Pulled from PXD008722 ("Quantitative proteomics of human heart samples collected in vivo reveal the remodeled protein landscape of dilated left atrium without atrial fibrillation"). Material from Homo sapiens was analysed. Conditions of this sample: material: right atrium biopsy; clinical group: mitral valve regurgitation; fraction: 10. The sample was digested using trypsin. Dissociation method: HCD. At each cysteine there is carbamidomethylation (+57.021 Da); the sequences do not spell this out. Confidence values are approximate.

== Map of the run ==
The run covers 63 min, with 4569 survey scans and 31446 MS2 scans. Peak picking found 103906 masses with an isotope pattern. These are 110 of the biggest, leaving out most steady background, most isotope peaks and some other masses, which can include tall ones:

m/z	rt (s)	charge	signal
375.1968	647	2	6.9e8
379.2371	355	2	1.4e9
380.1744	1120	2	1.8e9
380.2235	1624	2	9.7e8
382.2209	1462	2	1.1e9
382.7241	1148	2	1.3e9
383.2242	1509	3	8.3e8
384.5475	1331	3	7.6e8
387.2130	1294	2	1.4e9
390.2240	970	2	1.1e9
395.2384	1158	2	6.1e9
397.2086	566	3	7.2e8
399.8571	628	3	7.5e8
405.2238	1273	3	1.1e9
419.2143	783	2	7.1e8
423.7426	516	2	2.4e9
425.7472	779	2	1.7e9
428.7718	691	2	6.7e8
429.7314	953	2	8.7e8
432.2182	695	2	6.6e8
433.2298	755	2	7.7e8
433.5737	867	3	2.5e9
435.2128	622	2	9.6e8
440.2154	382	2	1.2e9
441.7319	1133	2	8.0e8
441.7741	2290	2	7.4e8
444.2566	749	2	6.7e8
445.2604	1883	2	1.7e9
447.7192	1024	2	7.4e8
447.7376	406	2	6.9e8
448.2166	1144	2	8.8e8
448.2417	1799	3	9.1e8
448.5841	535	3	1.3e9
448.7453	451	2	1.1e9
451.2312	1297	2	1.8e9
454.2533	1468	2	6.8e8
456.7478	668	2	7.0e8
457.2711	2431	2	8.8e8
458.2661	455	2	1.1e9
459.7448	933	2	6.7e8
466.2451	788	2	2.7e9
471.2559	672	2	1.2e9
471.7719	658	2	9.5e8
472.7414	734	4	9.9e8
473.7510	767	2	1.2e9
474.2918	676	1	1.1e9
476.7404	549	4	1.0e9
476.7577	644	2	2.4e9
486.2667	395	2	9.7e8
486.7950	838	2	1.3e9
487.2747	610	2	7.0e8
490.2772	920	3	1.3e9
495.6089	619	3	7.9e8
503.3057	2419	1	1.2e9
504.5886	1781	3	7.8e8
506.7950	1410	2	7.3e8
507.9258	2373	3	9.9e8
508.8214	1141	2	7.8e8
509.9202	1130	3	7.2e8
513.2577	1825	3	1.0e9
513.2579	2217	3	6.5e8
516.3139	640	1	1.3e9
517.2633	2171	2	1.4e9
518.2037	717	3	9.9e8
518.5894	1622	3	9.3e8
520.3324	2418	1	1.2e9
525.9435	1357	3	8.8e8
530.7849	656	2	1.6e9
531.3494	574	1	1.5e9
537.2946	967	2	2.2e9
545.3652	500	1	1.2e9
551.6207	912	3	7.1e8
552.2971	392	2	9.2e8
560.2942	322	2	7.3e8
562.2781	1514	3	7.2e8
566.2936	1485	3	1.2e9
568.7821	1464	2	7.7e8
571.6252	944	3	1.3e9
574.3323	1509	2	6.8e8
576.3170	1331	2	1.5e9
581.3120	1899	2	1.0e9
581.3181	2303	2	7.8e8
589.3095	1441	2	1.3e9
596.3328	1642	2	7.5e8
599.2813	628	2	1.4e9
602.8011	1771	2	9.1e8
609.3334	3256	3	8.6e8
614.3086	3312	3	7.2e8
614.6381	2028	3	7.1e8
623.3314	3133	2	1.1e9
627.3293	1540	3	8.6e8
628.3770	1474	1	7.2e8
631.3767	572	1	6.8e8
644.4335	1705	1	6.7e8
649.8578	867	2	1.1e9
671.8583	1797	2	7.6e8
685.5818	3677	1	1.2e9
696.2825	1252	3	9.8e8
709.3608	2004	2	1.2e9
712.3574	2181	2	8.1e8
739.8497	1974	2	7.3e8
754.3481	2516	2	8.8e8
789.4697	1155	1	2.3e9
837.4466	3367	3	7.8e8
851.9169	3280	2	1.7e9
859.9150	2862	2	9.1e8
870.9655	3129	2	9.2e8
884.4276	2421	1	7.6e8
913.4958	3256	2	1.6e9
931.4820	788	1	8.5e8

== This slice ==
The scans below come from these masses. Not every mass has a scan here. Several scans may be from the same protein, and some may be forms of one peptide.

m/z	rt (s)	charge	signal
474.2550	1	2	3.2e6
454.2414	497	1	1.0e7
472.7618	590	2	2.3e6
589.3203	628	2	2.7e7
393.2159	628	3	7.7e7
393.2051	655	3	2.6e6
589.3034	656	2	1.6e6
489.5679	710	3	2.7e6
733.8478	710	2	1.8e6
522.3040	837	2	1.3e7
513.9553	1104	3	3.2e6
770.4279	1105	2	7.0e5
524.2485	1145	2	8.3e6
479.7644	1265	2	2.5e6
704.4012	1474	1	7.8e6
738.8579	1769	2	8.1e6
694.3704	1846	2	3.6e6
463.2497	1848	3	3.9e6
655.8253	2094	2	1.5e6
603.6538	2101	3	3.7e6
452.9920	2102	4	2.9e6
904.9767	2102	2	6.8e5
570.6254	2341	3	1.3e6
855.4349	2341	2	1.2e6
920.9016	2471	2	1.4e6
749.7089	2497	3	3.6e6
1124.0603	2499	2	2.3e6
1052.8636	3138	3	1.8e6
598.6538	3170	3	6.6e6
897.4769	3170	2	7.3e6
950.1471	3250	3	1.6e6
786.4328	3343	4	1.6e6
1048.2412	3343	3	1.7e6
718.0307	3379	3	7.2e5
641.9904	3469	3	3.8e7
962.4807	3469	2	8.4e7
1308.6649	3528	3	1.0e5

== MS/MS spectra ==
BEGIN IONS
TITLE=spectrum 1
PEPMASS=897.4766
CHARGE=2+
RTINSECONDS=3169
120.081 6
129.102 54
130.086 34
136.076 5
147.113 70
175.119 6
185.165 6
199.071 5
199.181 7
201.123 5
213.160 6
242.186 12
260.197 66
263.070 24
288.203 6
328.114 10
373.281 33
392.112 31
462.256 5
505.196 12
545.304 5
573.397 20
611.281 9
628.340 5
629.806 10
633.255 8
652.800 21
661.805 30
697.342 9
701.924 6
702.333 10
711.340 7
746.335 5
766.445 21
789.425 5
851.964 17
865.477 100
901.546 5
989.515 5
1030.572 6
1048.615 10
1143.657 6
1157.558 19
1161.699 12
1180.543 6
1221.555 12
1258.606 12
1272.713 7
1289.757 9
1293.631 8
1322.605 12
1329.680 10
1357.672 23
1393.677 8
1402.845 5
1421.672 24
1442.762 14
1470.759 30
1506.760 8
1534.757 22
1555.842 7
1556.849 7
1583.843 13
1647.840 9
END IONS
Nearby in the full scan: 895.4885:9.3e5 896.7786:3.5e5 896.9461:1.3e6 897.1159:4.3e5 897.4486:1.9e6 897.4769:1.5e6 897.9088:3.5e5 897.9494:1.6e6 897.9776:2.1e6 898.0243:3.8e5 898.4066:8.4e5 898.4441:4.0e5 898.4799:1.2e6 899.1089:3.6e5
Suggested sequence: M[Oxidation]DELQLFRGDTVLLK
Assignment confidence: 99%
From: Transitional endoplasmic reticulum ATPase (VCP, P55072)
Fragment ions: 120.081 [immonium F] | 129.102 [y1-18] | 130.086 [y1-17] | 147.113 [y1] | 185.165 [internal VL-28] | 199.071 [b2-64] | 201.123 [internal TV] | 213.160 [internal VL] | 242.186 [y2-18] | 260.197 [y2] | 263.070 [b2] | 328.114 [b3-64] | 373.281 [y3] | 392.112 [b3] | 505.196 [b4] | 573.397 [y5] | 611.281 [b10^2+] | 633.255 [b5] | 652.800 [b11-18^2+] | 661.805 [b11^2+] | 701.924 [y12^2+] | 702.333 [b12-18^2+] | 711.340 [b12^2+] | 746.335 [b6] | 766.445 [y13^2+] | 865.477 [prec-64^2+] | 901.546 [y8] | 1048.615 [y9] | 1157.558 [b10-64] | 1161.699 [y10] | 1221.555 [b10] | 1258.606 [b11-64] | 1289.757 [y11] | 1322.605 [b11] | 1357.672 [b12-64] | 1393.677 [a12] | 1402.845 [y12] | 1421.672 [b12] | 1470.759 [b13-64] | 1506.760 [a13] | 1534.757 [b13] | 1583.843 [b14-64] | 1647.840 [b14]

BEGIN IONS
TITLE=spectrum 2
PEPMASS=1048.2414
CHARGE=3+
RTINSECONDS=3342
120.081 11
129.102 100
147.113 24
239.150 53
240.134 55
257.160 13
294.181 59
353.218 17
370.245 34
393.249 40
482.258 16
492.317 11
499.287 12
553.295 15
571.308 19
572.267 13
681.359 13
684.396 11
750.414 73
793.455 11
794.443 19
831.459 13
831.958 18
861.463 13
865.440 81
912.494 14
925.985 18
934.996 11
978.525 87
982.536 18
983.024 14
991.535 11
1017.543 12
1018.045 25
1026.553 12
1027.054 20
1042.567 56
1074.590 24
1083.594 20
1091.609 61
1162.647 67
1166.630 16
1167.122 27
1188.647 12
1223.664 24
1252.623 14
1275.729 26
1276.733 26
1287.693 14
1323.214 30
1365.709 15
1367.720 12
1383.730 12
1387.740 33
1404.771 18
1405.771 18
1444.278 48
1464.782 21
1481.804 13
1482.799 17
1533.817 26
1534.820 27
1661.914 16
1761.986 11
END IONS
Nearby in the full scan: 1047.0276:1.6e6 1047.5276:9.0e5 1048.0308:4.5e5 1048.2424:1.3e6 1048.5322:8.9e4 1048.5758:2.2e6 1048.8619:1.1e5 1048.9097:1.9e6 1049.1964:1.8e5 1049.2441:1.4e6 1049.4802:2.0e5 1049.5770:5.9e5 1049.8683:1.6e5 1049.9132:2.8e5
Suggested sequence: QKLEAQLTENNIVKEELALLDGSNVVFK
Assignment confidence: 99%
From: Prefoldin subunit 6 (PFDN6, O15212)
Fragment ions: 120.081 [b2-18^2+] | 129.102 [y1-18] | 147.113 [y1] | 239.150 [b2-18] | 240.134 [b2-17] | 257.160 [b2] | 294.181 [y2] | 353.218 [b3-17] | 370.245 [b3] | 393.249 [y3] | 482.258 [b4-17] | 492.317 [y4] | 499.287 [b4] | 553.295 [b5-17] | 681.359 [b6-17] | 750.414 [y7] | 793.455 [b7-18] | 794.443 [b7-17] | 831.459 [y15^2+] | 831.958 [y15^2+ isotope] | 861.463 [b15-17^2+] | 865.440 [y8] | 925.985 [b16-17^2+] | 978.525 [y9] | 1017.543 [b18-18^2+] | 1018.045 [b18-17^2+] | 1026.553 [b18^2+] | 1027.054 [b18^2+ isotope] | 1042.567 [prec-17^3+] | 1074.590 [y10-17] | 1091.609 [y10] | 1162.647 [y11] | 1166.630 [y21^2+] | 1167.122 [y21^2+ isotope] | 1252.623 [b11-17] | 1275.729 [y12] | 1276.733 [y12 isotope] | 1365.709 [b12-17] | 1387.740 [y13-17] | 1404.771 [y13] | 1405.771 [y13 isotope] | 1481.804 [b13] | 1482.799 [b13 isotope] | 1533.817 [y14] | 1534.820 [y14 isotope] | 1661.914 [y15]

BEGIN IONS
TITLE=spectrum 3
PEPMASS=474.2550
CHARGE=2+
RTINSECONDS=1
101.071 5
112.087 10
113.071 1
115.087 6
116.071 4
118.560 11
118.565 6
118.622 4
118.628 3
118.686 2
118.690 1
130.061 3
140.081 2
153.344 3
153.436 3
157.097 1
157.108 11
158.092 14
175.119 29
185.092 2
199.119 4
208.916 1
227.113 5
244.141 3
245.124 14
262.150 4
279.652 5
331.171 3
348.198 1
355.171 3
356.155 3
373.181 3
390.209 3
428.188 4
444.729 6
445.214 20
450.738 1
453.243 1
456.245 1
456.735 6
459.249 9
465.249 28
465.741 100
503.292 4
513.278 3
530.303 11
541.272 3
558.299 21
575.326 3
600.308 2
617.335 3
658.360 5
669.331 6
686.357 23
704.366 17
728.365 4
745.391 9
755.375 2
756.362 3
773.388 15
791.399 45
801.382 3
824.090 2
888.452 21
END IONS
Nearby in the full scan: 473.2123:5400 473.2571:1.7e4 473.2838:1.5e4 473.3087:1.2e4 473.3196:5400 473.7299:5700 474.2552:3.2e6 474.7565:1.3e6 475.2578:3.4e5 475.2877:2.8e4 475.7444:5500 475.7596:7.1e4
Suggested sequence: RSSNLQSR
Assignment confidence: 99%
From: LIM domain-binding protein 3 (LDB3, O75112)
Fragment ions: 101.071 [immonium Q] | 112.087 [immonium R-17] | 157.108 [y1-18] | 158.092 [y1-17] | 175.119 [y1] | 227.113 [b2-17] | 244.141 [b2] | 245.124 [y2-17] | 262.150 [y2] | 279.652 [b5^2+] | 331.171 [b3] | 373.181 [y3-17] | 390.209 [y3] | 428.188 [b4-17] | 445.214 [b4] | 465.249 [prec-18^2+] | 465.741 [prec-17^2+] | 503.292 [y4] | 530.303 [a5] | 541.272 [b5-17] | 558.299 [b5] | 600.308 [y5-17] | 617.335 [y5] | 658.360 [a6] | 669.331 [b6-17] | 686.357 [b6] | 704.366 [y6] | 745.391 [a7] | 755.375 [b7-18] | 756.362 [b7-17] | 773.388 [b7] | 791.399 [y7]

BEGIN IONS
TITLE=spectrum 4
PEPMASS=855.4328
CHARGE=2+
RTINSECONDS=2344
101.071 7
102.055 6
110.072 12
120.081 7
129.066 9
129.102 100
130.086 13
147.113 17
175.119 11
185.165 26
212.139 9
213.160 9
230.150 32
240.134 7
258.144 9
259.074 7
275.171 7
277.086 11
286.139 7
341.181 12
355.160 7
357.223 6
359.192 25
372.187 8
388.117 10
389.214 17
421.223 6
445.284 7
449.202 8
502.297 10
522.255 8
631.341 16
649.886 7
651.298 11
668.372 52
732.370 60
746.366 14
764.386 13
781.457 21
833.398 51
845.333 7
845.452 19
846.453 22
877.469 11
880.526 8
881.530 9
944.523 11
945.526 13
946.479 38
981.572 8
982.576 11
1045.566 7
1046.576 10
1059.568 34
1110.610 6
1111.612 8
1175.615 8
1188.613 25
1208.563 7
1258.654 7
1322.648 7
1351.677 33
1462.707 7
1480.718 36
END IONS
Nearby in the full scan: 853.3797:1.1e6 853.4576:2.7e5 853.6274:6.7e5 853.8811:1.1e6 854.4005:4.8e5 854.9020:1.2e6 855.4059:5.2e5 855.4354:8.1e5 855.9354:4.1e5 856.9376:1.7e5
Suggested sequence: TKEYELLSDELNQK
Assignment confidence: 99%
From: Kinesin-1 heavy chain (KIF5B, P33176)
Fragment ions: 101.071 [immonium Q] | 102.055 [immonium E] | 129.102 [y1-18] | 130.086 [y1-17] | 147.113 [y1] | 212.139 [b2-18] | 230.150 [b2] | 258.144 [y2-17] | 275.171 [y2] | 341.181 [b3-18] | 359.192 [b3] | 372.187 [y3-17] | 389.214 [y3] | 502.297 [y4] | 522.255 [b4] | 631.341 [y5] | 651.298 [b5] | 746.366 [y6] | 764.386 [b6] | 833.398 [y7] | 877.469 [b7] | 946.479 [y8] | 1059.568 [y9] | 1188.613 [y10] | 1208.563 [b10] | 1351.677 [y11] | 1462.707 [y12-18] | 1480.718 [y12]
Another precursor seems to contribute: GAEEM[Oxidation]ETVIPVDVM[Oxidation]R (2+, m/z 854.40): 129.066 [b2] | 175.119 [y1] | 421.223 [y3] | 732.370 [y6] | 845.452 [y7] | 944.523 [y8] | 1045.566 [y9]

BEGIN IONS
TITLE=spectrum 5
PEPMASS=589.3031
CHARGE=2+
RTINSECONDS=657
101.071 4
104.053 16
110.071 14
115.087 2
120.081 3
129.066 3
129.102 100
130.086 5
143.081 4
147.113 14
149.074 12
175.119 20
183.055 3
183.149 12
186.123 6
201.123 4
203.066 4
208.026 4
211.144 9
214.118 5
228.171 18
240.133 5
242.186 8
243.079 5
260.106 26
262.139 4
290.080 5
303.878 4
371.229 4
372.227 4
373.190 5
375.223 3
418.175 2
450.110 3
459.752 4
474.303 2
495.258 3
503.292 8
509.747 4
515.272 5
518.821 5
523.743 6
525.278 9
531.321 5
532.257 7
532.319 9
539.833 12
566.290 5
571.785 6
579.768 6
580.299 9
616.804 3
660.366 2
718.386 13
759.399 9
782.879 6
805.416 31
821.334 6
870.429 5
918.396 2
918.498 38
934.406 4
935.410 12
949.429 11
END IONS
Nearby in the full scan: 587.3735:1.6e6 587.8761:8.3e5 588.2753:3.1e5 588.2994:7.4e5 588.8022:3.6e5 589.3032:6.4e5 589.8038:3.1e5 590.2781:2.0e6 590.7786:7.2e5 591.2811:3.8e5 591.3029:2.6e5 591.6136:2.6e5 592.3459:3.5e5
Suggested sequence: MQLSGEGAKTR
Assignment confidence: 99%
From: Mitochondrial 2-oxoglutarate/malate carrier protein (SLC25A11, Q02978)
Fragment ions: 101.071 [immonium Q] | 104.053 [immonium M] | 175.119 [y1] | 243.079 [b2-17] | 260.106 [b2] | 373.190 [b3] | 459.752 [y9^2+] | 515.272 [y10-17^2+] | 532.319 [y5] | 580.299 [prec-18^2+] | 718.386 [y7] | 805.416 [y8] | 918.498 [y9]

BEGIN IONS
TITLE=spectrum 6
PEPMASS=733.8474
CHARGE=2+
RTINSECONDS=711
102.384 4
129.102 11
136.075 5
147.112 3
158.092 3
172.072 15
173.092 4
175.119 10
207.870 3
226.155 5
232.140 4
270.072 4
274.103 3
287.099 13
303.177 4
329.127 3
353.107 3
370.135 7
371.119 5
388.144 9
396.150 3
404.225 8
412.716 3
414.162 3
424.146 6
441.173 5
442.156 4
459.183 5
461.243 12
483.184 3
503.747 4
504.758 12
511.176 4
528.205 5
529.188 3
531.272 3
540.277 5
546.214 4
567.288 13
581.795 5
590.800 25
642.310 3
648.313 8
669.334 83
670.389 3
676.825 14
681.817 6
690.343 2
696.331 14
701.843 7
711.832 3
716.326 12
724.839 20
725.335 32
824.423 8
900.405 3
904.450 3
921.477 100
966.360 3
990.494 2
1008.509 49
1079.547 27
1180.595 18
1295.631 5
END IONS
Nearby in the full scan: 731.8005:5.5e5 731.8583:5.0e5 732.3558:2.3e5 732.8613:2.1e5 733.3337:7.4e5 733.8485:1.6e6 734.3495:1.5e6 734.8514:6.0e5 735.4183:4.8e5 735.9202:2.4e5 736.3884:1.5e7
Suggested sequence: NGDTASPKEYTAGR
Assignment confidence: 99%
From: Protein disulfide-isomerase (P4HB, P07237)
Fragment ions: 136.075 [immonium Y] | 158.092 [y1-17] | 172.072 [b2] | 173.092 [internal TA] | 175.119 [y1] | 226.155 [internal PK] | 232.140 [y2] | 270.072 [b3-17] | 274.103 [internal GDT] | 287.099 [b3] | 303.177 [y3] | 370.135 [b4-18] | 371.119 [b4-17] | 388.144 [b4] | 404.225 [y4] | 412.716 [y7^2+] | 441.173 [b5-18] | 442.156 [b5-17] | 459.183 [b5] | 461.243 [y8^2+] | 504.758 [y9^2+] | 528.205 [b6-18] | 529.188 [b6-17] | 531.272 [y10-18^2+] | 540.277 [y10^2+] | 546.214 [b6] | 567.288 [y5] | 581.795 [y11-18^2+] | 590.800 [y11^2+] | 648.313 [y12^2+] | 676.825 [y13^2+] | 690.343 [internal PKEYTA] | 696.331 [y6] | 724.839 [prec-18^2+] | 725.335 [prec-17^2+] | 824.423 [y7] | 900.405 [b9] | 904.450 [y8-17] | 921.477 [y8] | 990.494 [y9-18] | 1008.509 [y9] | 1079.547 [y10] | 1180.595 [y11] | 1295.631 [y12]

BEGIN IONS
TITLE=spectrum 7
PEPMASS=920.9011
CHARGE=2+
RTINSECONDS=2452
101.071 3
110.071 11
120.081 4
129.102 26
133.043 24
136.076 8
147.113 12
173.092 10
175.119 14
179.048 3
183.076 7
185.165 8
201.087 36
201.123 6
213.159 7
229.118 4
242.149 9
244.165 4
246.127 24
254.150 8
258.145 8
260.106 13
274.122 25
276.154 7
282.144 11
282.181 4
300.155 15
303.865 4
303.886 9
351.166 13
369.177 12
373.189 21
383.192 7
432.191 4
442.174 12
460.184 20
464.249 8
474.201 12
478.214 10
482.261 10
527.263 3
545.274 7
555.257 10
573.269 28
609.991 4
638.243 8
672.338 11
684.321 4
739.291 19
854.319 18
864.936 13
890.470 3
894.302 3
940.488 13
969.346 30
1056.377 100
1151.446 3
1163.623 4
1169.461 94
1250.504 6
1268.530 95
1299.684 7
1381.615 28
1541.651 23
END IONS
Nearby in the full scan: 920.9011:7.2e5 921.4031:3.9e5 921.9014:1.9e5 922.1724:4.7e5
Suggested sequence: EAVCIVLSDDTCSDEK
Assignment confidence: 99%
From: Transitional endoplasmic reticulum ATPase (VCP, P55072)
Fragment ions: 129.102 [y1-18] | 133.043 [immonium C(cam)] | 147.113 [y1] | 173.092 [a2] | 183.076 [b2-18] | 185.165 [internal IV-28] | 201.087 [b2] | 201.123 [internal LS] | 213.159 [internal IV] | 246.127 [internal CI-28] | 258.145 [y2-18] | 260.106 [internal VC] | 274.122 [internal CI] | 276.154 [y2] | 282.144 [b3-18] | 300.155 [b3] | 373.189 [internal VCI] | 432.191 [a4] | 442.174 [b4-18] | 460.184 [b4] | 478.214 [y4] | 545.274 [a5] | 555.257 [b5-18] | 573.269 [b5] | 638.243 [y5] | 672.338 [b6] | 739.291 [y6] | 854.319 [y7] | 969.346 [y8] | 1056.377 [y9] | 1151.446 [y10-18] | 1169.461 [y10] | 1268.530 [y11] | 1381.615 [y12] | 1541.651 [y13]

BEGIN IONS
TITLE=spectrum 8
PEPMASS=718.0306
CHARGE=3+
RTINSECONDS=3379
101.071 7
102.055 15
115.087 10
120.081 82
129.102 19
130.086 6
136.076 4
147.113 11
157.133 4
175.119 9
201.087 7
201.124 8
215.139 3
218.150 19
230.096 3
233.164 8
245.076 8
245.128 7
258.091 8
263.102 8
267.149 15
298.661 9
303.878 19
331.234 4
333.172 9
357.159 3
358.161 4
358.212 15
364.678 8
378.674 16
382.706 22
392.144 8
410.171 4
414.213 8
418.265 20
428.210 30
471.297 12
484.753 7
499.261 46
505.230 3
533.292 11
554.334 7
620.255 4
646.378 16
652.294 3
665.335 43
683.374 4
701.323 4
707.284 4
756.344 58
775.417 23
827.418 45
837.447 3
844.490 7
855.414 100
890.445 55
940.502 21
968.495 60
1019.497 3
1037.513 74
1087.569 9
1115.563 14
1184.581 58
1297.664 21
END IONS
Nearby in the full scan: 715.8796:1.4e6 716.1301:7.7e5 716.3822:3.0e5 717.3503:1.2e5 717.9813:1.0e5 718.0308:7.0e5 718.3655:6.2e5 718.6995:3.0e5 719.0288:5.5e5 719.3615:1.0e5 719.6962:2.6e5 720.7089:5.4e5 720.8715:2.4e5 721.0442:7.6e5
Suggested sequence: ARQ[Deamidated]AAPCVLFFDELDSIAK
Assignment confidence: 95%
From: Transitional endoplasmic reticulum ATPase (VCP, P55072)
Fragment ions: 102.055 [immonium E] | 120.081 [immonium F] | 129.102 [y1-18] | 130.086 [y1-17] | 147.113 [y1] | 201.087 [internal Q[Deamidated]A] | 201.124 [y2-17] | 218.150 [y2] | 230.096 [internal PC-28] | 245.076 [internal DE] | 258.091 [internal PC] | 263.102 [internal FD] | 267.149 [y5^2+] | 298.661 [b6^2+] | 331.234 [y3] | 357.159 [internal PCV] | 358.161 [internal DEL] | 378.674 [b7^2+] | 392.144 [internal FDE] | 410.171 [internal FFD] | 418.265 [y4] | 428.210 [b8^2+] | 484.753 [b9^2+] | 499.261 [b5] | 505.230 [internal FDEL] | 533.292 [y5] | 646.378 [y6] | 756.344 [b7] | 775.417 [y7] | 827.418 [y14^2+] | 855.414 [b8] | 890.445 [y8] | 940.502 [a9] | 968.495 [b9] | 1019.497 [y9-18] | 1037.513 [y9] | 1087.569 [a10] | 1115.563 [b10] | 1184.581 [y10] | 1297.664 [y11]

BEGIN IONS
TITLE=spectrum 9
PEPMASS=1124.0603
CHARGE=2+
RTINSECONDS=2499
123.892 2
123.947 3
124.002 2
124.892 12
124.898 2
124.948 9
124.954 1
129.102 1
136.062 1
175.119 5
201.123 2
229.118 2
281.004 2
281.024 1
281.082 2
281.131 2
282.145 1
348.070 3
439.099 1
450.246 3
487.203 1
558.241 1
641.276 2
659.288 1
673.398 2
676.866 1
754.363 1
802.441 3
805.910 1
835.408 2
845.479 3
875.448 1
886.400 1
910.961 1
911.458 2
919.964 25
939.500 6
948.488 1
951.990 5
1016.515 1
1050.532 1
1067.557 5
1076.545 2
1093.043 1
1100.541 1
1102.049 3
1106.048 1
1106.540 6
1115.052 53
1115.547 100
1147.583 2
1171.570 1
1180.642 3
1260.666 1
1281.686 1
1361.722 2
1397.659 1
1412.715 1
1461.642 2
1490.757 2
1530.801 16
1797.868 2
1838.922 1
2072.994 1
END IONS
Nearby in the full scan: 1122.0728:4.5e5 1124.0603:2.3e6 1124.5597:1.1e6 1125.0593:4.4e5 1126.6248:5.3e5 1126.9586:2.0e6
Suggested sequence: QSEQQRETLAQLQQEFQR
Assignment confidence: 99%
From: Prefoldin subunit 6 (PFDN6, O15212)
Fragment ions: 175.119 [y1] | 450.246 [y3] | 835.408 [y6] | 886.400 [b7] | 948.488 [y7] | 951.990 [y15^2+] | 1016.515 [y16^2+] | 1076.545 [y8] | 1100.541 [b9] | 1115.052 [prec-18^2+] | 1115.547 [prec-17^2+] | 1147.583 [y9] | 1171.570 [b10] | 1260.666 [y10] | 1361.722 [y11] | 1412.715 [b12] | 1490.757 [y12] | 1797.868 [b15] | 2072.994 [b17]

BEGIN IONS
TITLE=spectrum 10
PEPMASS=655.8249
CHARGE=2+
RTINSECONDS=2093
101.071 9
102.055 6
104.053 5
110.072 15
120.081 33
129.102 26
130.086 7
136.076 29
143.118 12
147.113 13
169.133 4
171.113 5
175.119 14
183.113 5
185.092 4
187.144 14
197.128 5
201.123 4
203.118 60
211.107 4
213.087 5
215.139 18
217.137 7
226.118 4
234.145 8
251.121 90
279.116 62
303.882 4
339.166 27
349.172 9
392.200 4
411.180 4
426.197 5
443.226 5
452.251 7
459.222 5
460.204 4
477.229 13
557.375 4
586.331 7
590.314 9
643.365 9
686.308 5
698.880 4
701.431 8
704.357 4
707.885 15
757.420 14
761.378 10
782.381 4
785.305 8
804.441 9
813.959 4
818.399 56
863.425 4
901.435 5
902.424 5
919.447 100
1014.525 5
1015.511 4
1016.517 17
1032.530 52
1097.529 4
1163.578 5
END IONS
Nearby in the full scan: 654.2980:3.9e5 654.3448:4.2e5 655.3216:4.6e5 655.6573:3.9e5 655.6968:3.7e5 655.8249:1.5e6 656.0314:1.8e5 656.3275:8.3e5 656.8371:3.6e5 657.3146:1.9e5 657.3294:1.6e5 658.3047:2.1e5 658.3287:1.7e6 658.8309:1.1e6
Suggested sequence: FMITGGNLQDSK
Assignment confidence: 99%
From: Deoxyribonuclease TATDN1 (TATDN1, Q6P1N9)
Fragment ions: 101.071 [immonium Q] | 104.053 [immonium M] | 120.081 [immonium F] | 129.102 [y1-18] | 130.086 [y1-17] | 147.113 [y1] | 187.144 [internal IT-28] | 197.128 [internal IT-18] | 215.139 [internal IT] | 234.145 [y2] | 251.121 [a2] | 279.116 [b2] | 349.172 [y3] | 392.200 [b3] | 459.222 [y4-18] | 460.204 [y4-17] | 477.229 [y4] | 590.314 [y5] | 704.357 [y6] | 761.378 [y7] | 818.399 [y8] | 901.435 [y9-18] | 902.424 [y9-17] | 919.447 [y9] | 1014.525 [y10-18] | 1015.511 [y10-17] | 1032.530 [y10] | 1163.578 [y11]

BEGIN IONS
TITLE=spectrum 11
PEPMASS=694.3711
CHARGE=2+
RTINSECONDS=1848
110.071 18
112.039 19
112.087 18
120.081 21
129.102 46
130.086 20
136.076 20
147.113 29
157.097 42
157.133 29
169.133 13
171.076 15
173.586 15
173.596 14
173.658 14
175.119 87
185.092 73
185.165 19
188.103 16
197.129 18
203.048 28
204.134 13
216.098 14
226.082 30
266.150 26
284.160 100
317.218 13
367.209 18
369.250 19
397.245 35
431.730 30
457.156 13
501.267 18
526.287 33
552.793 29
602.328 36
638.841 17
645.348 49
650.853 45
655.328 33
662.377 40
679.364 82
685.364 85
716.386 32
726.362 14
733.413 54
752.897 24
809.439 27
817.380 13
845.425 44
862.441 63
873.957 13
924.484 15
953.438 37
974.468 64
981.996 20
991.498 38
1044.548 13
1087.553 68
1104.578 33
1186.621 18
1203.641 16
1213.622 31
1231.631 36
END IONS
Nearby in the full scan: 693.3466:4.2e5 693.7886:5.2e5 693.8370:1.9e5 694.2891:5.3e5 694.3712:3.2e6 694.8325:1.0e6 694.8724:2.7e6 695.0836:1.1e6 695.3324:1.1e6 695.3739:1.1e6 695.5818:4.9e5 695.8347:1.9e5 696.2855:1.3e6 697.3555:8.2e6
Suggested sequence: SPVLEEAPFSRR
Assignment confidence: 99%
From: a variant or close relative of Protein phosphatase 1 regulatory subunit 12C (PPP1R12C, Q9BZL4)
Fragment ions: 112.087 [immonium R-17] | 120.081 [immonium F] | 157.097 [a2] | 169.133 [internal PV-28] | 175.119 [y1] | 185.092 [b2] | 197.129 [internal PV] | 266.150 [b3-18] | 284.160 [b3] | 367.209 [y6^2+] | 369.250 [a4] | 397.245 [b4] | 431.730 [y7^2+] | 526.287 [b5] | 552.793 [y9^2+] | 602.328 [y10^2+] | 645.348 [y5-17] | 650.853 [y11^2+] | 655.328 [b6] | 662.377 [y5] | 685.364 [prec-18^2+] | 716.386 [y6-17] | 726.362 [b7] | 733.413 [y6] | 845.425 [y7-17] | 974.468 [y8-17] | 991.498 [y8] | 1087.553 [y9-17] | 1104.578 [y9] | 1186.621 [y10-17] | 1203.641 [y10] | 1213.622 [b11]

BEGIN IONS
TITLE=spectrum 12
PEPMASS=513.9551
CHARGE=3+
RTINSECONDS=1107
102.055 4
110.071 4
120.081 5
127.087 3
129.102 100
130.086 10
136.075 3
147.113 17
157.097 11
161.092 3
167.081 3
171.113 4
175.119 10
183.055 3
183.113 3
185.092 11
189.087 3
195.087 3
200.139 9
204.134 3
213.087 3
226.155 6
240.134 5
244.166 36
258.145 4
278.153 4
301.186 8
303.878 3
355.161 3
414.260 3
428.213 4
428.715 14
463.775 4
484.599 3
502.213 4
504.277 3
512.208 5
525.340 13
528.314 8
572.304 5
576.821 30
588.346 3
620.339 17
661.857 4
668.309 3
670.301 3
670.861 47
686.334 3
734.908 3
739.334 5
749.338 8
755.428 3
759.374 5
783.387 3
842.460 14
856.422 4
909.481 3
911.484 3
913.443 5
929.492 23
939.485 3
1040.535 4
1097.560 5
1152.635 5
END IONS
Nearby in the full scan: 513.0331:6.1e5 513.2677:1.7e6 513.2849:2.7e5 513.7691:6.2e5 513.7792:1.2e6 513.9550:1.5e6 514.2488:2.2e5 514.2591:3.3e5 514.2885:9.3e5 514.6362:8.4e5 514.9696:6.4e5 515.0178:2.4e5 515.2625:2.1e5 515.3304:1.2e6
Suggested sequence: AKTSPEGARDLLGPK
Assignment confidence: 99%
From: LIM domain-binding protein 3 (LDB3, O75112)
Fragment ions: 102.055 [immonium E] | 129.102 [y1-18] | 130.086 [y1-17] | 147.113 [y1] | 183.113 [b2-17] | 200.139 [b2] | 226.155 [y2-18] | 244.166 [y2] | 301.186 [b3] | 355.161 [internal PEGA] | 463.775 [y9^2+] | 576.821 [y11^2+] | 620.339 [b12^2+] | 661.857 [y13-18^2+] | 670.861 [y13^2+] | 734.908 [y14^2+] | 1152.635 [y11]

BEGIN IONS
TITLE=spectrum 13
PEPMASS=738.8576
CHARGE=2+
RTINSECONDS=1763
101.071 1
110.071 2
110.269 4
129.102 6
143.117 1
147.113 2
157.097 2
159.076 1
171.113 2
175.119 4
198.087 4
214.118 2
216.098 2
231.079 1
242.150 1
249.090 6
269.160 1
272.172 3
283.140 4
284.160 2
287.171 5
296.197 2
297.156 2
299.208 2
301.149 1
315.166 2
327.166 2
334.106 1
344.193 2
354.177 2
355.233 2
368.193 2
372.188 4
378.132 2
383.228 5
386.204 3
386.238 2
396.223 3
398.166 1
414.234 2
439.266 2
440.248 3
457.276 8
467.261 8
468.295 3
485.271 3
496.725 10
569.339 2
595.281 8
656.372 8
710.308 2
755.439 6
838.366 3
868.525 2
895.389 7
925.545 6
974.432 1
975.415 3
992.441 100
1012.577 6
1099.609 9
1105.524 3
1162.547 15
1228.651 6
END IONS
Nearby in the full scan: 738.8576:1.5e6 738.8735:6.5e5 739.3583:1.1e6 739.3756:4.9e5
Suggested sequence: ASGVGLPGGADYQER
Assignment confidence: 99%
From: a variant or close relative of LIM domain-binding protein 3 (LDB3, O75112)
Fragment ions: 101.071 [immonium Q] | 129.102 [internal GV-28] | 143.117 [internal GL-28] | 157.097 [internal GV] | 159.076 [b2] | 171.113 [internal GL] | 175.119 [y1] | 198.087 [b3-18] | 214.118 [internal GVG] | 216.098 [b3] | 283.140 [internal PGGA] | 287.171 [a4] | 297.156 [b4-18] | 301.149 [internal SGVG] | 315.166 [b4] | 344.193 [a5] | 354.177 [b5-18] | 372.188 [b5] | 398.166 [internal PGGAD] | 457.276 [a6] | 467.261 [b6-18] | 485.271 [b6] | 496.725 [y9^2+] | 595.281 [y4] | 710.308 [y5] | 838.366 [y7] | 895.389 [y8] | 974.432 [y9-18] | 975.415 [y9-17] | 992.441 [y9] | 1105.524 [y10] | 1162.547 [y11]
Another precursor seems to contribute: M[Oxidation]TESSGLVSTPVPR (2+, m/z 738.87): 249.090 [b2] | 272.172 [y2] | 378.132 [b3] | 468.295 [y4] | 569.339 [y5] | 656.372 [y6] | 755.439 [y7] | 868.525 [y8] | 925.545 [y9] | 1012.577 [y10] | 1099.609 [y11] | 1228.651 [y12]

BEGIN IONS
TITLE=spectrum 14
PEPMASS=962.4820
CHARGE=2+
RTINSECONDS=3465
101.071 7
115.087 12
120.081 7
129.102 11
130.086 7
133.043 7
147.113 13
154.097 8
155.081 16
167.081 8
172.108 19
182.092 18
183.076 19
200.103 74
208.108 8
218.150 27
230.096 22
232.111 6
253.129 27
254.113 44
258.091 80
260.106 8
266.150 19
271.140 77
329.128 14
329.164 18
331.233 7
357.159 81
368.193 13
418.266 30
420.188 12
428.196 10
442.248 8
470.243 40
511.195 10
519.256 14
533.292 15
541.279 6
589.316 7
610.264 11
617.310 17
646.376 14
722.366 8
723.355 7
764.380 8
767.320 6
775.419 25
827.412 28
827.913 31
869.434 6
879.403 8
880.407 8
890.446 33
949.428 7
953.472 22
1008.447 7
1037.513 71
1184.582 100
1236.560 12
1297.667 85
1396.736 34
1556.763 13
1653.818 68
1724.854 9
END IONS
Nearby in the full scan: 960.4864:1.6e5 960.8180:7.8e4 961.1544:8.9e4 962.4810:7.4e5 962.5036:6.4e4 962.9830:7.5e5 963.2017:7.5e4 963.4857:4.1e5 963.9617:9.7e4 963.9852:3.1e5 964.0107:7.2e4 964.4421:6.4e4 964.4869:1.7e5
Against scan 8, this peptide measures about 228.12 Da lighter. Recurring here: scan 8's y5, y6, y7, y8, y9, y10, y11 and y14^2+. Moved by the same mass: scan 8's b5 to 271.140 (b3 here).
Suggested sequence: QAAPCVLFFDELDSIAK
Assignment confidence: 99%
From: Transitional endoplasmic reticulum ATPase (VCP, P55072)
Fragment ions: 101.071 [a1] | 120.081 [immonium F] | 129.102 [y1-18] | 130.086 [y1-17] | 133.043 [immonium C(cam)] | 147.113 [y1] | 172.108 [a2] | 182.092 [b2-18] | 183.076 [b2-17] | 200.103 [b2] | 218.150 [y2] | 230.096 [internal PC-28] | 232.111 [internal CV-28] | 253.129 [b3-18] | 254.113 [b3-17] | 258.091 [internal PC] | 260.106 [internal CV] | 271.140 [b3] | 329.128 [internal APC] | 331.233 [y3] | 357.159 [internal PCV] | 368.193 [b4] | 418.266 [y4] | 428.196 [internal APCV] | 470.243 [internal PCVL] | 511.195 [b5-17] | 519.256 [y9^2+] | 533.292 [y5] | 610.264 [b6-17] | 617.310 [internal PCVLF] | 646.376 [y6] | 722.366 [b7-18] | 723.355 [b7-17] | 764.380 [internal PCVLFF] | 775.419 [y7] | 827.412 [y14^2+] | 827.913 [y14^2+ isotope] | 869.434 [b8-18] | 890.446 [y8] | 953.472 [prec-18^2+] | 1037.513 [y9] | 1184.582 [y10] | 1297.667 [y11] | 1396.736 [y12] | 1556.763 [y13] | 1653.818 [y14] | 1724.854 [y15]

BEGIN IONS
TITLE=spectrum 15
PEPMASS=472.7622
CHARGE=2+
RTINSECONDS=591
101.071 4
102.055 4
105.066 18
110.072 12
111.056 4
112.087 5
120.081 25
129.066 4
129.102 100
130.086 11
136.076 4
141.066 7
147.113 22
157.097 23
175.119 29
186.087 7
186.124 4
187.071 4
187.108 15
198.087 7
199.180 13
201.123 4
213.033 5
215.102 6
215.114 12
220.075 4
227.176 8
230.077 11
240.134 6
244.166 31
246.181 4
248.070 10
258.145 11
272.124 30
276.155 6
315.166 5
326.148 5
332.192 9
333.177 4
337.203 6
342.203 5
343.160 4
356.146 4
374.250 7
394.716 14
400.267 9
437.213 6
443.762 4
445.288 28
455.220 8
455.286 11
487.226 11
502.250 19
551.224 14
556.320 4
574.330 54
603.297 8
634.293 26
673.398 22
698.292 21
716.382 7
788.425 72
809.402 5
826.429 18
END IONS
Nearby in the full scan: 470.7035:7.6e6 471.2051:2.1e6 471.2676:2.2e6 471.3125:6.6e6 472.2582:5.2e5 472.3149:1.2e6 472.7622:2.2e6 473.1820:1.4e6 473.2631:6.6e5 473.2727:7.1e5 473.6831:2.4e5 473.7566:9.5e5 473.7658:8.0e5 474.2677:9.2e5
Suggested sequence: GVDVEAAKR
Assignment confidence: 99%
From: Protein phosphatase 1 regulatory subunit 12C (PPP1R12C, Q9BZL4)
Fragment ions: 102.055 [immonium E] | 112.087 [immonium R-17] | 129.102 [a2] | 157.097 [b2] | 175.119 [y1] | 187.108 [internal VD-28] | 215.102 [internal VD] | 272.124 [b3] | 337.203 [y6^2+] | 374.250 [y3] | 394.716 [y7^2+] | 445.288 [y4] | 556.320 [y5-18] | 574.330 [y5] | 673.398 [y6] | 788.425 [y7]

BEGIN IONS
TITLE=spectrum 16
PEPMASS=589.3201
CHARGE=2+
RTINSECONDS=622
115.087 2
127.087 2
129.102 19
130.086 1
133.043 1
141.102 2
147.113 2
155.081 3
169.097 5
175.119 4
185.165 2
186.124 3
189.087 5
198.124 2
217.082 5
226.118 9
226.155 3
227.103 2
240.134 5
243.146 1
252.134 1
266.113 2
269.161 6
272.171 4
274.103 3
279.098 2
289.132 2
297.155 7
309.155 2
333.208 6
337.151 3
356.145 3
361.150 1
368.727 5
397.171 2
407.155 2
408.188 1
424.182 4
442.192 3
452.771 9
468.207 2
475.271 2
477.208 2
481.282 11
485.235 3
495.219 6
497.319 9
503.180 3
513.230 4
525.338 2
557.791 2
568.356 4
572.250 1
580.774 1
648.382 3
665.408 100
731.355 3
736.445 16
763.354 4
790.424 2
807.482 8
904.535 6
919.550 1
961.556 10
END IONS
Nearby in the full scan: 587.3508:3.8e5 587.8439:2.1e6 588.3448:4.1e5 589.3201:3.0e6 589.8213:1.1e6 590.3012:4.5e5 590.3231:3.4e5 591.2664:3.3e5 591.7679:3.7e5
Suggested sequence: SEGPAAPAPKPR
Assignment confidence: 99%
From: LIM domain-binding protein 3 (LDB3, O75112)
Fragment ions: 127.087 [internal GP-28] | 141.102 [internal PA-28] | 155.081 [internal GP] | 169.097 [internal PA] | 175.119 [y1] | 189.087 [a2] | 217.082 [b2] | 226.118 [internal GPA] | 226.155 [internal PK] | 240.134 [internal PAA] | 272.171 [y2] | 274.103 [b3] | 297.155 [internal GPAA] | 333.208 [y6^2+] | 368.727 [y7^2+] | 424.182 [b5-18] | 442.192 [b5] | 452.771 [y9^2+] | 481.282 [y10^2+] | 485.235 [a6] | 495.219 [b6-18] | 497.319 [y4] | 513.230 [b6] | 568.356 [y5] | 648.382 [y6-17] | 665.408 [y6] | 736.445 [y7] | 807.482 [y8] | 904.535 [y9] | 961.556 [y10]

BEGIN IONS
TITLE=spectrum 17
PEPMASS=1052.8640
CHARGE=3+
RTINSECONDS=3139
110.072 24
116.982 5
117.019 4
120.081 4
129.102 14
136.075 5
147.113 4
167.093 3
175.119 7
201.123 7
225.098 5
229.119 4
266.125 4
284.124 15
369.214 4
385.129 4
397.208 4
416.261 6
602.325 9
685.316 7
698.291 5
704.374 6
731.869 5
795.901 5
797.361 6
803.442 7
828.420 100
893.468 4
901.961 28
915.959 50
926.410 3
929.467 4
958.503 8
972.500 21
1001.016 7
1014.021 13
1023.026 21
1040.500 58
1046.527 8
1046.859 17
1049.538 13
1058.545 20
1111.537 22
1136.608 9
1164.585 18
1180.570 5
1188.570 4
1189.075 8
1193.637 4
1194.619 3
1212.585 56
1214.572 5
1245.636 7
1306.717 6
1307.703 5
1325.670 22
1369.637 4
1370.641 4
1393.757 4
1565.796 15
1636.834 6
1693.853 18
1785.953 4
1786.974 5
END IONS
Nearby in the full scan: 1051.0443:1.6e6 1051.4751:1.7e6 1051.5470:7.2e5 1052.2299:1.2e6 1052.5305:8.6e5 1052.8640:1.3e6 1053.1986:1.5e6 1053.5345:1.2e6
Suggested sequence: ARIYAEVLGYGLSGDAGHITAPDPEGEGALR with an M+1 precursor
Assignment confidence: 99%
From: 3-oxoacyl-[acyl-carrier-protein] synthase, mitochondrial (OXSM, Q9NWU1)
Fragment ions: 110.072 [immonium H] | 136.075 [immonium Y] | 175.119 [y1] | 201.123 [internal LS] | 229.119 [internal EV] | 266.125 [internal AGH] | 284.124 [internal APD] | 416.261 [y4] | 602.325 [y6] | 704.374 [b6] | 731.869 [y14^2+] | 795.901 [y16^2+] | 803.442 [b7] | 828.420 [y8] | 915.959 [b18^2+] | 972.500 [b19^2+] | 1014.021 [b20-18^2+] | 1023.026 [b20^2+] | 1040.500 [y10] | 1046.527 [prec-18^3+] | 1046.859 [prec-17^3+] | 1049.538 [b21-18^2+] | 1058.545 [b21^2+] | 1111.537 [y11] | 1136.608 [b10] | 1164.585 [b23^2+] | 1193.637 [b11] | 1212.585 [y12] | 1306.717 [b12] | 1325.670 [y13] | 1393.757 [b13] | 1565.796 [b15] | 1636.834 [b16] | 1693.853 [b17]

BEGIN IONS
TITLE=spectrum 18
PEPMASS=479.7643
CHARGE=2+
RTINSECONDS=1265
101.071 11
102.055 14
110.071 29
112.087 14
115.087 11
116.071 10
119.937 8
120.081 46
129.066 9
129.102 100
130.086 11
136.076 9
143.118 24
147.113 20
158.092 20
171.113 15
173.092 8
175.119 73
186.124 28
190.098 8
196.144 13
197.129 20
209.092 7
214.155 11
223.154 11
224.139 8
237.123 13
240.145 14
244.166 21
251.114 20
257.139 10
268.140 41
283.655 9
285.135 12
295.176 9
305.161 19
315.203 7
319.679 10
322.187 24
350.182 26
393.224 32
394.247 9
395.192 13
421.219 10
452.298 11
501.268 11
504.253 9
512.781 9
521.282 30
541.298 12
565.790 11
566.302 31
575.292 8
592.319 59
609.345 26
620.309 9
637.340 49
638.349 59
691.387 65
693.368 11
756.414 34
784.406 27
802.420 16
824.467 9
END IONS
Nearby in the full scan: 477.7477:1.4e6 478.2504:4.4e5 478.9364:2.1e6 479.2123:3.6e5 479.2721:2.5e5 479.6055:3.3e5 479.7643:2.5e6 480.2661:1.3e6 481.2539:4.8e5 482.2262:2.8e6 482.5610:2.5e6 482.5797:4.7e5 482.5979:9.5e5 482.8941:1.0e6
Suggested sequence: [Gln->pyro-Glu]-QRVAQAFR
Assignment confidence: 99%
From: Ubiquinol-cytochrome c reductase complex assembly factor 2 (UQCC2, Q9BRT2)
Fragment ions: 101.071 [immonium Q] | 112.087 [immonium R-17] | 120.081 [immonium F] | 143.118 [internal VA-28] | 158.092 [y1-17] | 171.113 [internal VA] | 175.119 [y1] | 240.145 [a2] | 251.114 [b2-17] | 268.140 [b2] | 283.655 [b5^2+] | 305.161 [y2-17] | 322.187 [y2] | 350.182 [b3-17] | 393.224 [y3] | 421.219 [b4-17] | 504.253 [y4-17] | 521.282 [y4] | 566.302 [b5] | 575.292 [y5-17] | 592.319 [y5] | 609.345 [a6] | 620.309 [b6-17] | 637.340 [b6] | 691.387 [y6] | 756.414 [a7] | 784.406 [b7]

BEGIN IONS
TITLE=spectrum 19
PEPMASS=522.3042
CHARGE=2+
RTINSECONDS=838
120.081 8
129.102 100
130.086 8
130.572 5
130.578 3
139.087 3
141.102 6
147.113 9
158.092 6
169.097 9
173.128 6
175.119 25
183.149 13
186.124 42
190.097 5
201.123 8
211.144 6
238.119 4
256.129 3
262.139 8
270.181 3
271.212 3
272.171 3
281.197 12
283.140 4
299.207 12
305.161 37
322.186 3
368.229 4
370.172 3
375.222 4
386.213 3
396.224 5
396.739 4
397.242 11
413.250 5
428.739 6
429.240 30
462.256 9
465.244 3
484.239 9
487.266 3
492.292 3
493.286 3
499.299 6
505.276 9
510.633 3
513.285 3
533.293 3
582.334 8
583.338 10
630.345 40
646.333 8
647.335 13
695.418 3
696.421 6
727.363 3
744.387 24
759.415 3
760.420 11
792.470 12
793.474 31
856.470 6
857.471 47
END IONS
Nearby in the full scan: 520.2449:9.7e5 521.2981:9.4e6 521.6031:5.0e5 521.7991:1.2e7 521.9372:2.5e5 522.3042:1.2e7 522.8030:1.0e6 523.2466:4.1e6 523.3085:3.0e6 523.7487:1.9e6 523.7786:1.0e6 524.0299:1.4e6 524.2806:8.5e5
Suggested sequence: GKINPASLDK with an M+1 precursor
Assignment confidence: 90%
From: Scavenger receptor cysteine-rich type 1 protein M130 (CD163, Q86VB7)
Fragment ions: 129.102 [y1-18] | 130.086 [y1-17] | 147.113 [y1] | 169.097 [b2-17] | 186.124 [b2] | 238.119 [internal PAS-18] | 256.129 [internal PAS] | 262.139 [y2] | 271.212 [a3] | 281.197 [b3-18] | 283.140 [internal NPA] | 299.207 [b3] | 370.172 [internal NPAS] | 375.222 [y3] | 396.224 [b4-17] | 413.250 [b4] | 429.240 [y8^2+] | 462.256 [y4] | 484.239 [internal PASLD] | 492.292 [b5-18] | 493.286 [y9^2+] | 513.285 [prec-17^2+] | 533.293 [y5] | 630.345 [y6] | 727.363 [y7-17] | 744.387 [y7] | 857.471 [y8]

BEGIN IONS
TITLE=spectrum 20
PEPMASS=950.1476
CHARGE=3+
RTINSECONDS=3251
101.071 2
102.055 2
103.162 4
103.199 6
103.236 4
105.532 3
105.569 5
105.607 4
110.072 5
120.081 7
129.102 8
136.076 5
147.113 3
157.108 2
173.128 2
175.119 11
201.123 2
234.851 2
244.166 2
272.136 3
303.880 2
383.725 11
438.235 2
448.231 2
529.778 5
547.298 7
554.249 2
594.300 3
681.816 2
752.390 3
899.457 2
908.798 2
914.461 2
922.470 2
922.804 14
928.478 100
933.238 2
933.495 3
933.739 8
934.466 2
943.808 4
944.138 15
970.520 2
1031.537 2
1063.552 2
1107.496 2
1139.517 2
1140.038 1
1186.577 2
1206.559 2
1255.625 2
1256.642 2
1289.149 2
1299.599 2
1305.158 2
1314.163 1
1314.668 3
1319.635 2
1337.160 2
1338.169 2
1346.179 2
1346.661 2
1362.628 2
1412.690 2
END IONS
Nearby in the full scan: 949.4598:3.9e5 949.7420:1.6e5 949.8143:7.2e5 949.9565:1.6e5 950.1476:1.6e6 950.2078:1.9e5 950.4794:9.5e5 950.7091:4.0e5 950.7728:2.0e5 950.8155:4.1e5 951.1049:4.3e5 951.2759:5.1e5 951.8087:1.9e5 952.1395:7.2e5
Suggested sequence: RDGFVM[Oxidation]GEGAAVLVLEEYEHAVQRR with an M+1 precursor
Assignment confidence: 90%
From: 3-oxoacyl-[acyl-carrier-protein] synthase, mitochondrial (OXSM, Q9NWU1)
Fragment ions: 101.071 [immonium Q] | 102.055 [immonium E] | 110.072 [immonium H] | 120.081 [immonium F] | 136.076 [immonium Y] | 157.108 [y1-18] | 175.119 [y1] | 272.136 [b2] | 383.725 [y6^2+] | 529.778 [y8^2+] | 554.249 [b11^2+] | 594.300 [y9^2+] | 928.478 [prec-64^3+] | 933.495 [y16-17^2+] | 943.808 [prec-18^3+] | 944.138 [prec-17^3+] | 970.520 [y17^2+] | 1063.552 [y19^2+] | 1107.496 [b11] | 1206.559 [b12] | 1299.599 [y10-17] | 1319.635 [b13] | 1337.160 [b24^2+] | 1412.690 [y11-17]

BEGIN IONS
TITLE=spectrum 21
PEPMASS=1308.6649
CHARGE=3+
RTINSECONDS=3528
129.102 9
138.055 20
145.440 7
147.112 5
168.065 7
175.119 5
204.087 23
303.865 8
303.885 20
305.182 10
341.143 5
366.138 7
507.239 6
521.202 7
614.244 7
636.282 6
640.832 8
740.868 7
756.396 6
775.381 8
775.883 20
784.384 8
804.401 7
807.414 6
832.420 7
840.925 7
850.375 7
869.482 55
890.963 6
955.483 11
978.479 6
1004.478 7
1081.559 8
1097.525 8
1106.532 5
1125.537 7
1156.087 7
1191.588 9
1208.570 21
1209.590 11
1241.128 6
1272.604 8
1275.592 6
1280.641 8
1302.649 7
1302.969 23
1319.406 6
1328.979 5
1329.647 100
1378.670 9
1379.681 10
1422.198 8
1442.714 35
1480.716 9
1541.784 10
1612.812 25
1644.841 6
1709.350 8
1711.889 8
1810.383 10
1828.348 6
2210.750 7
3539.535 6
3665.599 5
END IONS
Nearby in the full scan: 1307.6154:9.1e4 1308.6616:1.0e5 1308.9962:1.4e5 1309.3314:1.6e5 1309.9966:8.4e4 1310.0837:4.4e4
Suggested sequence: RTGPAATTLPDGAAAESLVESSEVAVIGFFKDVESDSAK with an M+1 precursor
Assignment confidence: 99%
From: Protein disulfide-isomerase (P4HB, P07237)
Fragment ions: 129.102 [y1-18] | 147.112 [y1] | 305.182 [y3] | 341.143 [internal PDGA] | 507.239 [y5] | 636.282 [y6] | 640.832 [b14^2+] | 740.868 [b16^2+] | 756.396 [b8] | 775.381 [b17-18^2+] | 775.883 [b17-17^2+] | 784.384 [b17^2+] | 832.420 [b18-17^2+] | 840.925 [b18^2+] | 850.375 [y8] | 869.482 [b9] | 955.483 [y18-18^2+] | 978.479 [y9] | 1081.559 [b11] | 1097.525 [b23-18^2+] | 1106.532 [b23^2+] | 1125.537 [y10] | 1156.087 [b24^2+] | 1191.588 [b25^2+] | 1241.128 [b26^2+] | 1272.604 [y11] | 1280.641 [b14] | 1302.649 [prec-17^3+] | 1329.647 [y12] | 1442.714 [y13] | 1480.716 [b16] | 1541.784 [y14] | 1612.812 [y15] | 1711.889 [y16]

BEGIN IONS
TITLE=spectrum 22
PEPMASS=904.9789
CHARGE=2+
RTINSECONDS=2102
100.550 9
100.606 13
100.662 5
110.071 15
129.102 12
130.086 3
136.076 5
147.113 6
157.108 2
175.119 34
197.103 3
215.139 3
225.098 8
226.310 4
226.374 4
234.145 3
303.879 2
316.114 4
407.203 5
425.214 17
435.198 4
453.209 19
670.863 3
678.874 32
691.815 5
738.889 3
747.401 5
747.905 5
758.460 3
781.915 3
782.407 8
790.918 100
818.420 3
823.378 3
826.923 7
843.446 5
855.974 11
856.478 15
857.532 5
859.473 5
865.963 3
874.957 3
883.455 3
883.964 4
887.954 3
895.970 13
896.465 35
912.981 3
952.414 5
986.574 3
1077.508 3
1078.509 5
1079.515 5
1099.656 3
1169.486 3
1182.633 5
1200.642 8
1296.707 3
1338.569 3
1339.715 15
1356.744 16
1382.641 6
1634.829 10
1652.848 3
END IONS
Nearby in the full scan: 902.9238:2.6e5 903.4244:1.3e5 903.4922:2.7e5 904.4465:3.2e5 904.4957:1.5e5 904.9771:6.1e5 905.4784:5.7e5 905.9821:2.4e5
Suggested sequence: LDSHPCLEVTAAALRR
Assignment confidence: 99%
From: Aminopeptidase B (RNPEP, Q9H4A4)
Fragment ions: 110.071 [immonium H] | 157.108 [y1-18] | 175.119 [y1] | 197.103 [internal SH-28] | 225.098 [internal SH] | 425.214 [a4] | 435.198 [b4-18] | 453.209 [b4] | 678.874 [y12^2+] | 738.889 [y13-17^2+] | 747.401 [y13^2+] | 747.905 [y13^2+ isotope] | 758.460 [y7] | 781.915 [y14-18^2+] | 782.407 [y14-17^2+] | 790.918 [y14^2+] | 823.378 [b7] | 857.532 [y8] | 895.970 [prec-18^2+] | 896.465 [prec-17^2+] | 952.414 [b8] | 986.574 [y9] | 1099.656 [y10] | 1339.715 [y12-17] | 1356.744 [y12] | 1634.829 [b15]

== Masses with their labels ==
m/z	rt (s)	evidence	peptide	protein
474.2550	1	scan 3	RSSNLQSR	LDB3
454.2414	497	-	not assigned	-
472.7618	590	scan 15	GVDVEAAKR	PPP1R12C
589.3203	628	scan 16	SEGPAAPAPKPR	LDB3
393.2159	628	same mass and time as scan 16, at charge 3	SEGPAAPAPKPR	LDB3
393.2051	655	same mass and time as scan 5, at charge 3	MQLSGEGAKTR	SLC25A11
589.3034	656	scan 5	MQLSGEGAKTR	SLC25A11
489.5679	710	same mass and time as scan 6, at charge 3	NGDTASPKEYTAGR	P4HB
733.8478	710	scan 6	NGDTASPKEYTAGR	P4HB
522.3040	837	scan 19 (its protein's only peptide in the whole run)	GKINPASLDK with an M+1 precursor	CD163 (rests on one peptide)
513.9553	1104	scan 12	AKTSPEGARDLLGPK	LDB3
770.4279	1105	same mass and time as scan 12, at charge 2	AKTSPEGARDLLGPK	LDB3
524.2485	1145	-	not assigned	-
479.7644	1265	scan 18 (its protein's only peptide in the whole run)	[Gln->pyro-Glu]-QRVAQAFR	UQCC2 (rests on one peptide)
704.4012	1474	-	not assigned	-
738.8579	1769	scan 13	ASGVGLPGGADYQER	a variant or close relative of LDB3
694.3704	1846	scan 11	SPVLEEAPFSRR	a variant or close relative of PPP1R12C
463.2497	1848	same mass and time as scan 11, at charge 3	SPVLEEAPFSRR	a variant or close relative of PPP1R12C
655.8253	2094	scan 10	FMITGGNLQDSK	TATDN1
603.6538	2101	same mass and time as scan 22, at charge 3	LDSHPCLEVTAAALRR	RNPEP
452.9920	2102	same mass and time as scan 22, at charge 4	LDSHPCLEVTAAALRR	RNPEP
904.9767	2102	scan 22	LDSHPCLEVTAAALRR	RNPEP
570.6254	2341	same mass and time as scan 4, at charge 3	TKEYELLSDELNQK	KIF5B
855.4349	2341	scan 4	TKEYELLSDELNQK	KIF5B
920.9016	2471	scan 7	EAVCIVLSDDTCSDEK	VCP
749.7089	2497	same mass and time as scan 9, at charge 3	QSEQQRETLAQLQQEFQR	PFDN6
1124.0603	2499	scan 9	QSEQQRETLAQLQQEFQR	PFDN6
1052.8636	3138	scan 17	ARIYAEVLGYGLSGDAGHITAPDPEGEGALR with an M+1 precursor	OXSM
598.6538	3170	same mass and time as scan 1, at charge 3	M[Oxidation]DELQLFRGDTVLLK	VCP
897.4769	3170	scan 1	M[Oxidation]DELQLFRGDTVLLK	VCP
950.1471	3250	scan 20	RDGFVM[Oxidation]GEGAAVLVLEEYEHAVQRR with an M+1 precursor	OXSM
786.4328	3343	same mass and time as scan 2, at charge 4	QKLEAQLTENNIVKEELALLDGSNVVFK	PFDN6
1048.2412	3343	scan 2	QKLEAQLTENNIVKEELALLDGSNVVFK	PFDN6
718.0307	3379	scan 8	ARQ[Deamidated]AAPCVLFFDELDSIAK	VCP
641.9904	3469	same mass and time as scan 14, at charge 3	QAAPCVLFFDELDSIAK	VCP
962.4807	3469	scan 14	QAAPCVLFFDELDSIAK	VCP
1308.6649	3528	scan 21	RTGPAATTLPDGAAAESLVESSEVAVIGFFKDVESDSAK with an M+1 precursor	P4HB

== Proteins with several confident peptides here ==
- Scans 1, 7, 8 and 14: 4 peptides of Transitional endoplasmic reticulum ATPase (VCP, P55072). These scans cover residues 46-60, 66-81 and 566-584 of its 806 residues.
- Scans 2 and 9: 2 peptides of Prefoldin subunit 6 (PFDN6, O15212). These scans cover residues 31-58 and 100-117 of its 129 residues.
- Scans 3, 12, 13 and 16: 4 peptides of LIM domain-binding protein 3 (LDB3, O75112) or of its close relatives.
- Scans 6 and 21: 2 peptides of Protein disulfide-isomerase (P4HB, P07237). These scans cover residues 107-120 and 132-170 of its 508 residues.
- Scans 11 and 15: 2 peptides of Protein phosphatase 1 regulatory subunit 12C (PPP1R12C, Q9BZL4) or of its close relatives.
- Scans 17 and 20: 2 peptides of 3-oxoacyl-[acyl-carrier-protein] synthase, mitochondrial (OXSM, Q9NWU1). These scans cover residues 271-326 of its 459 residues.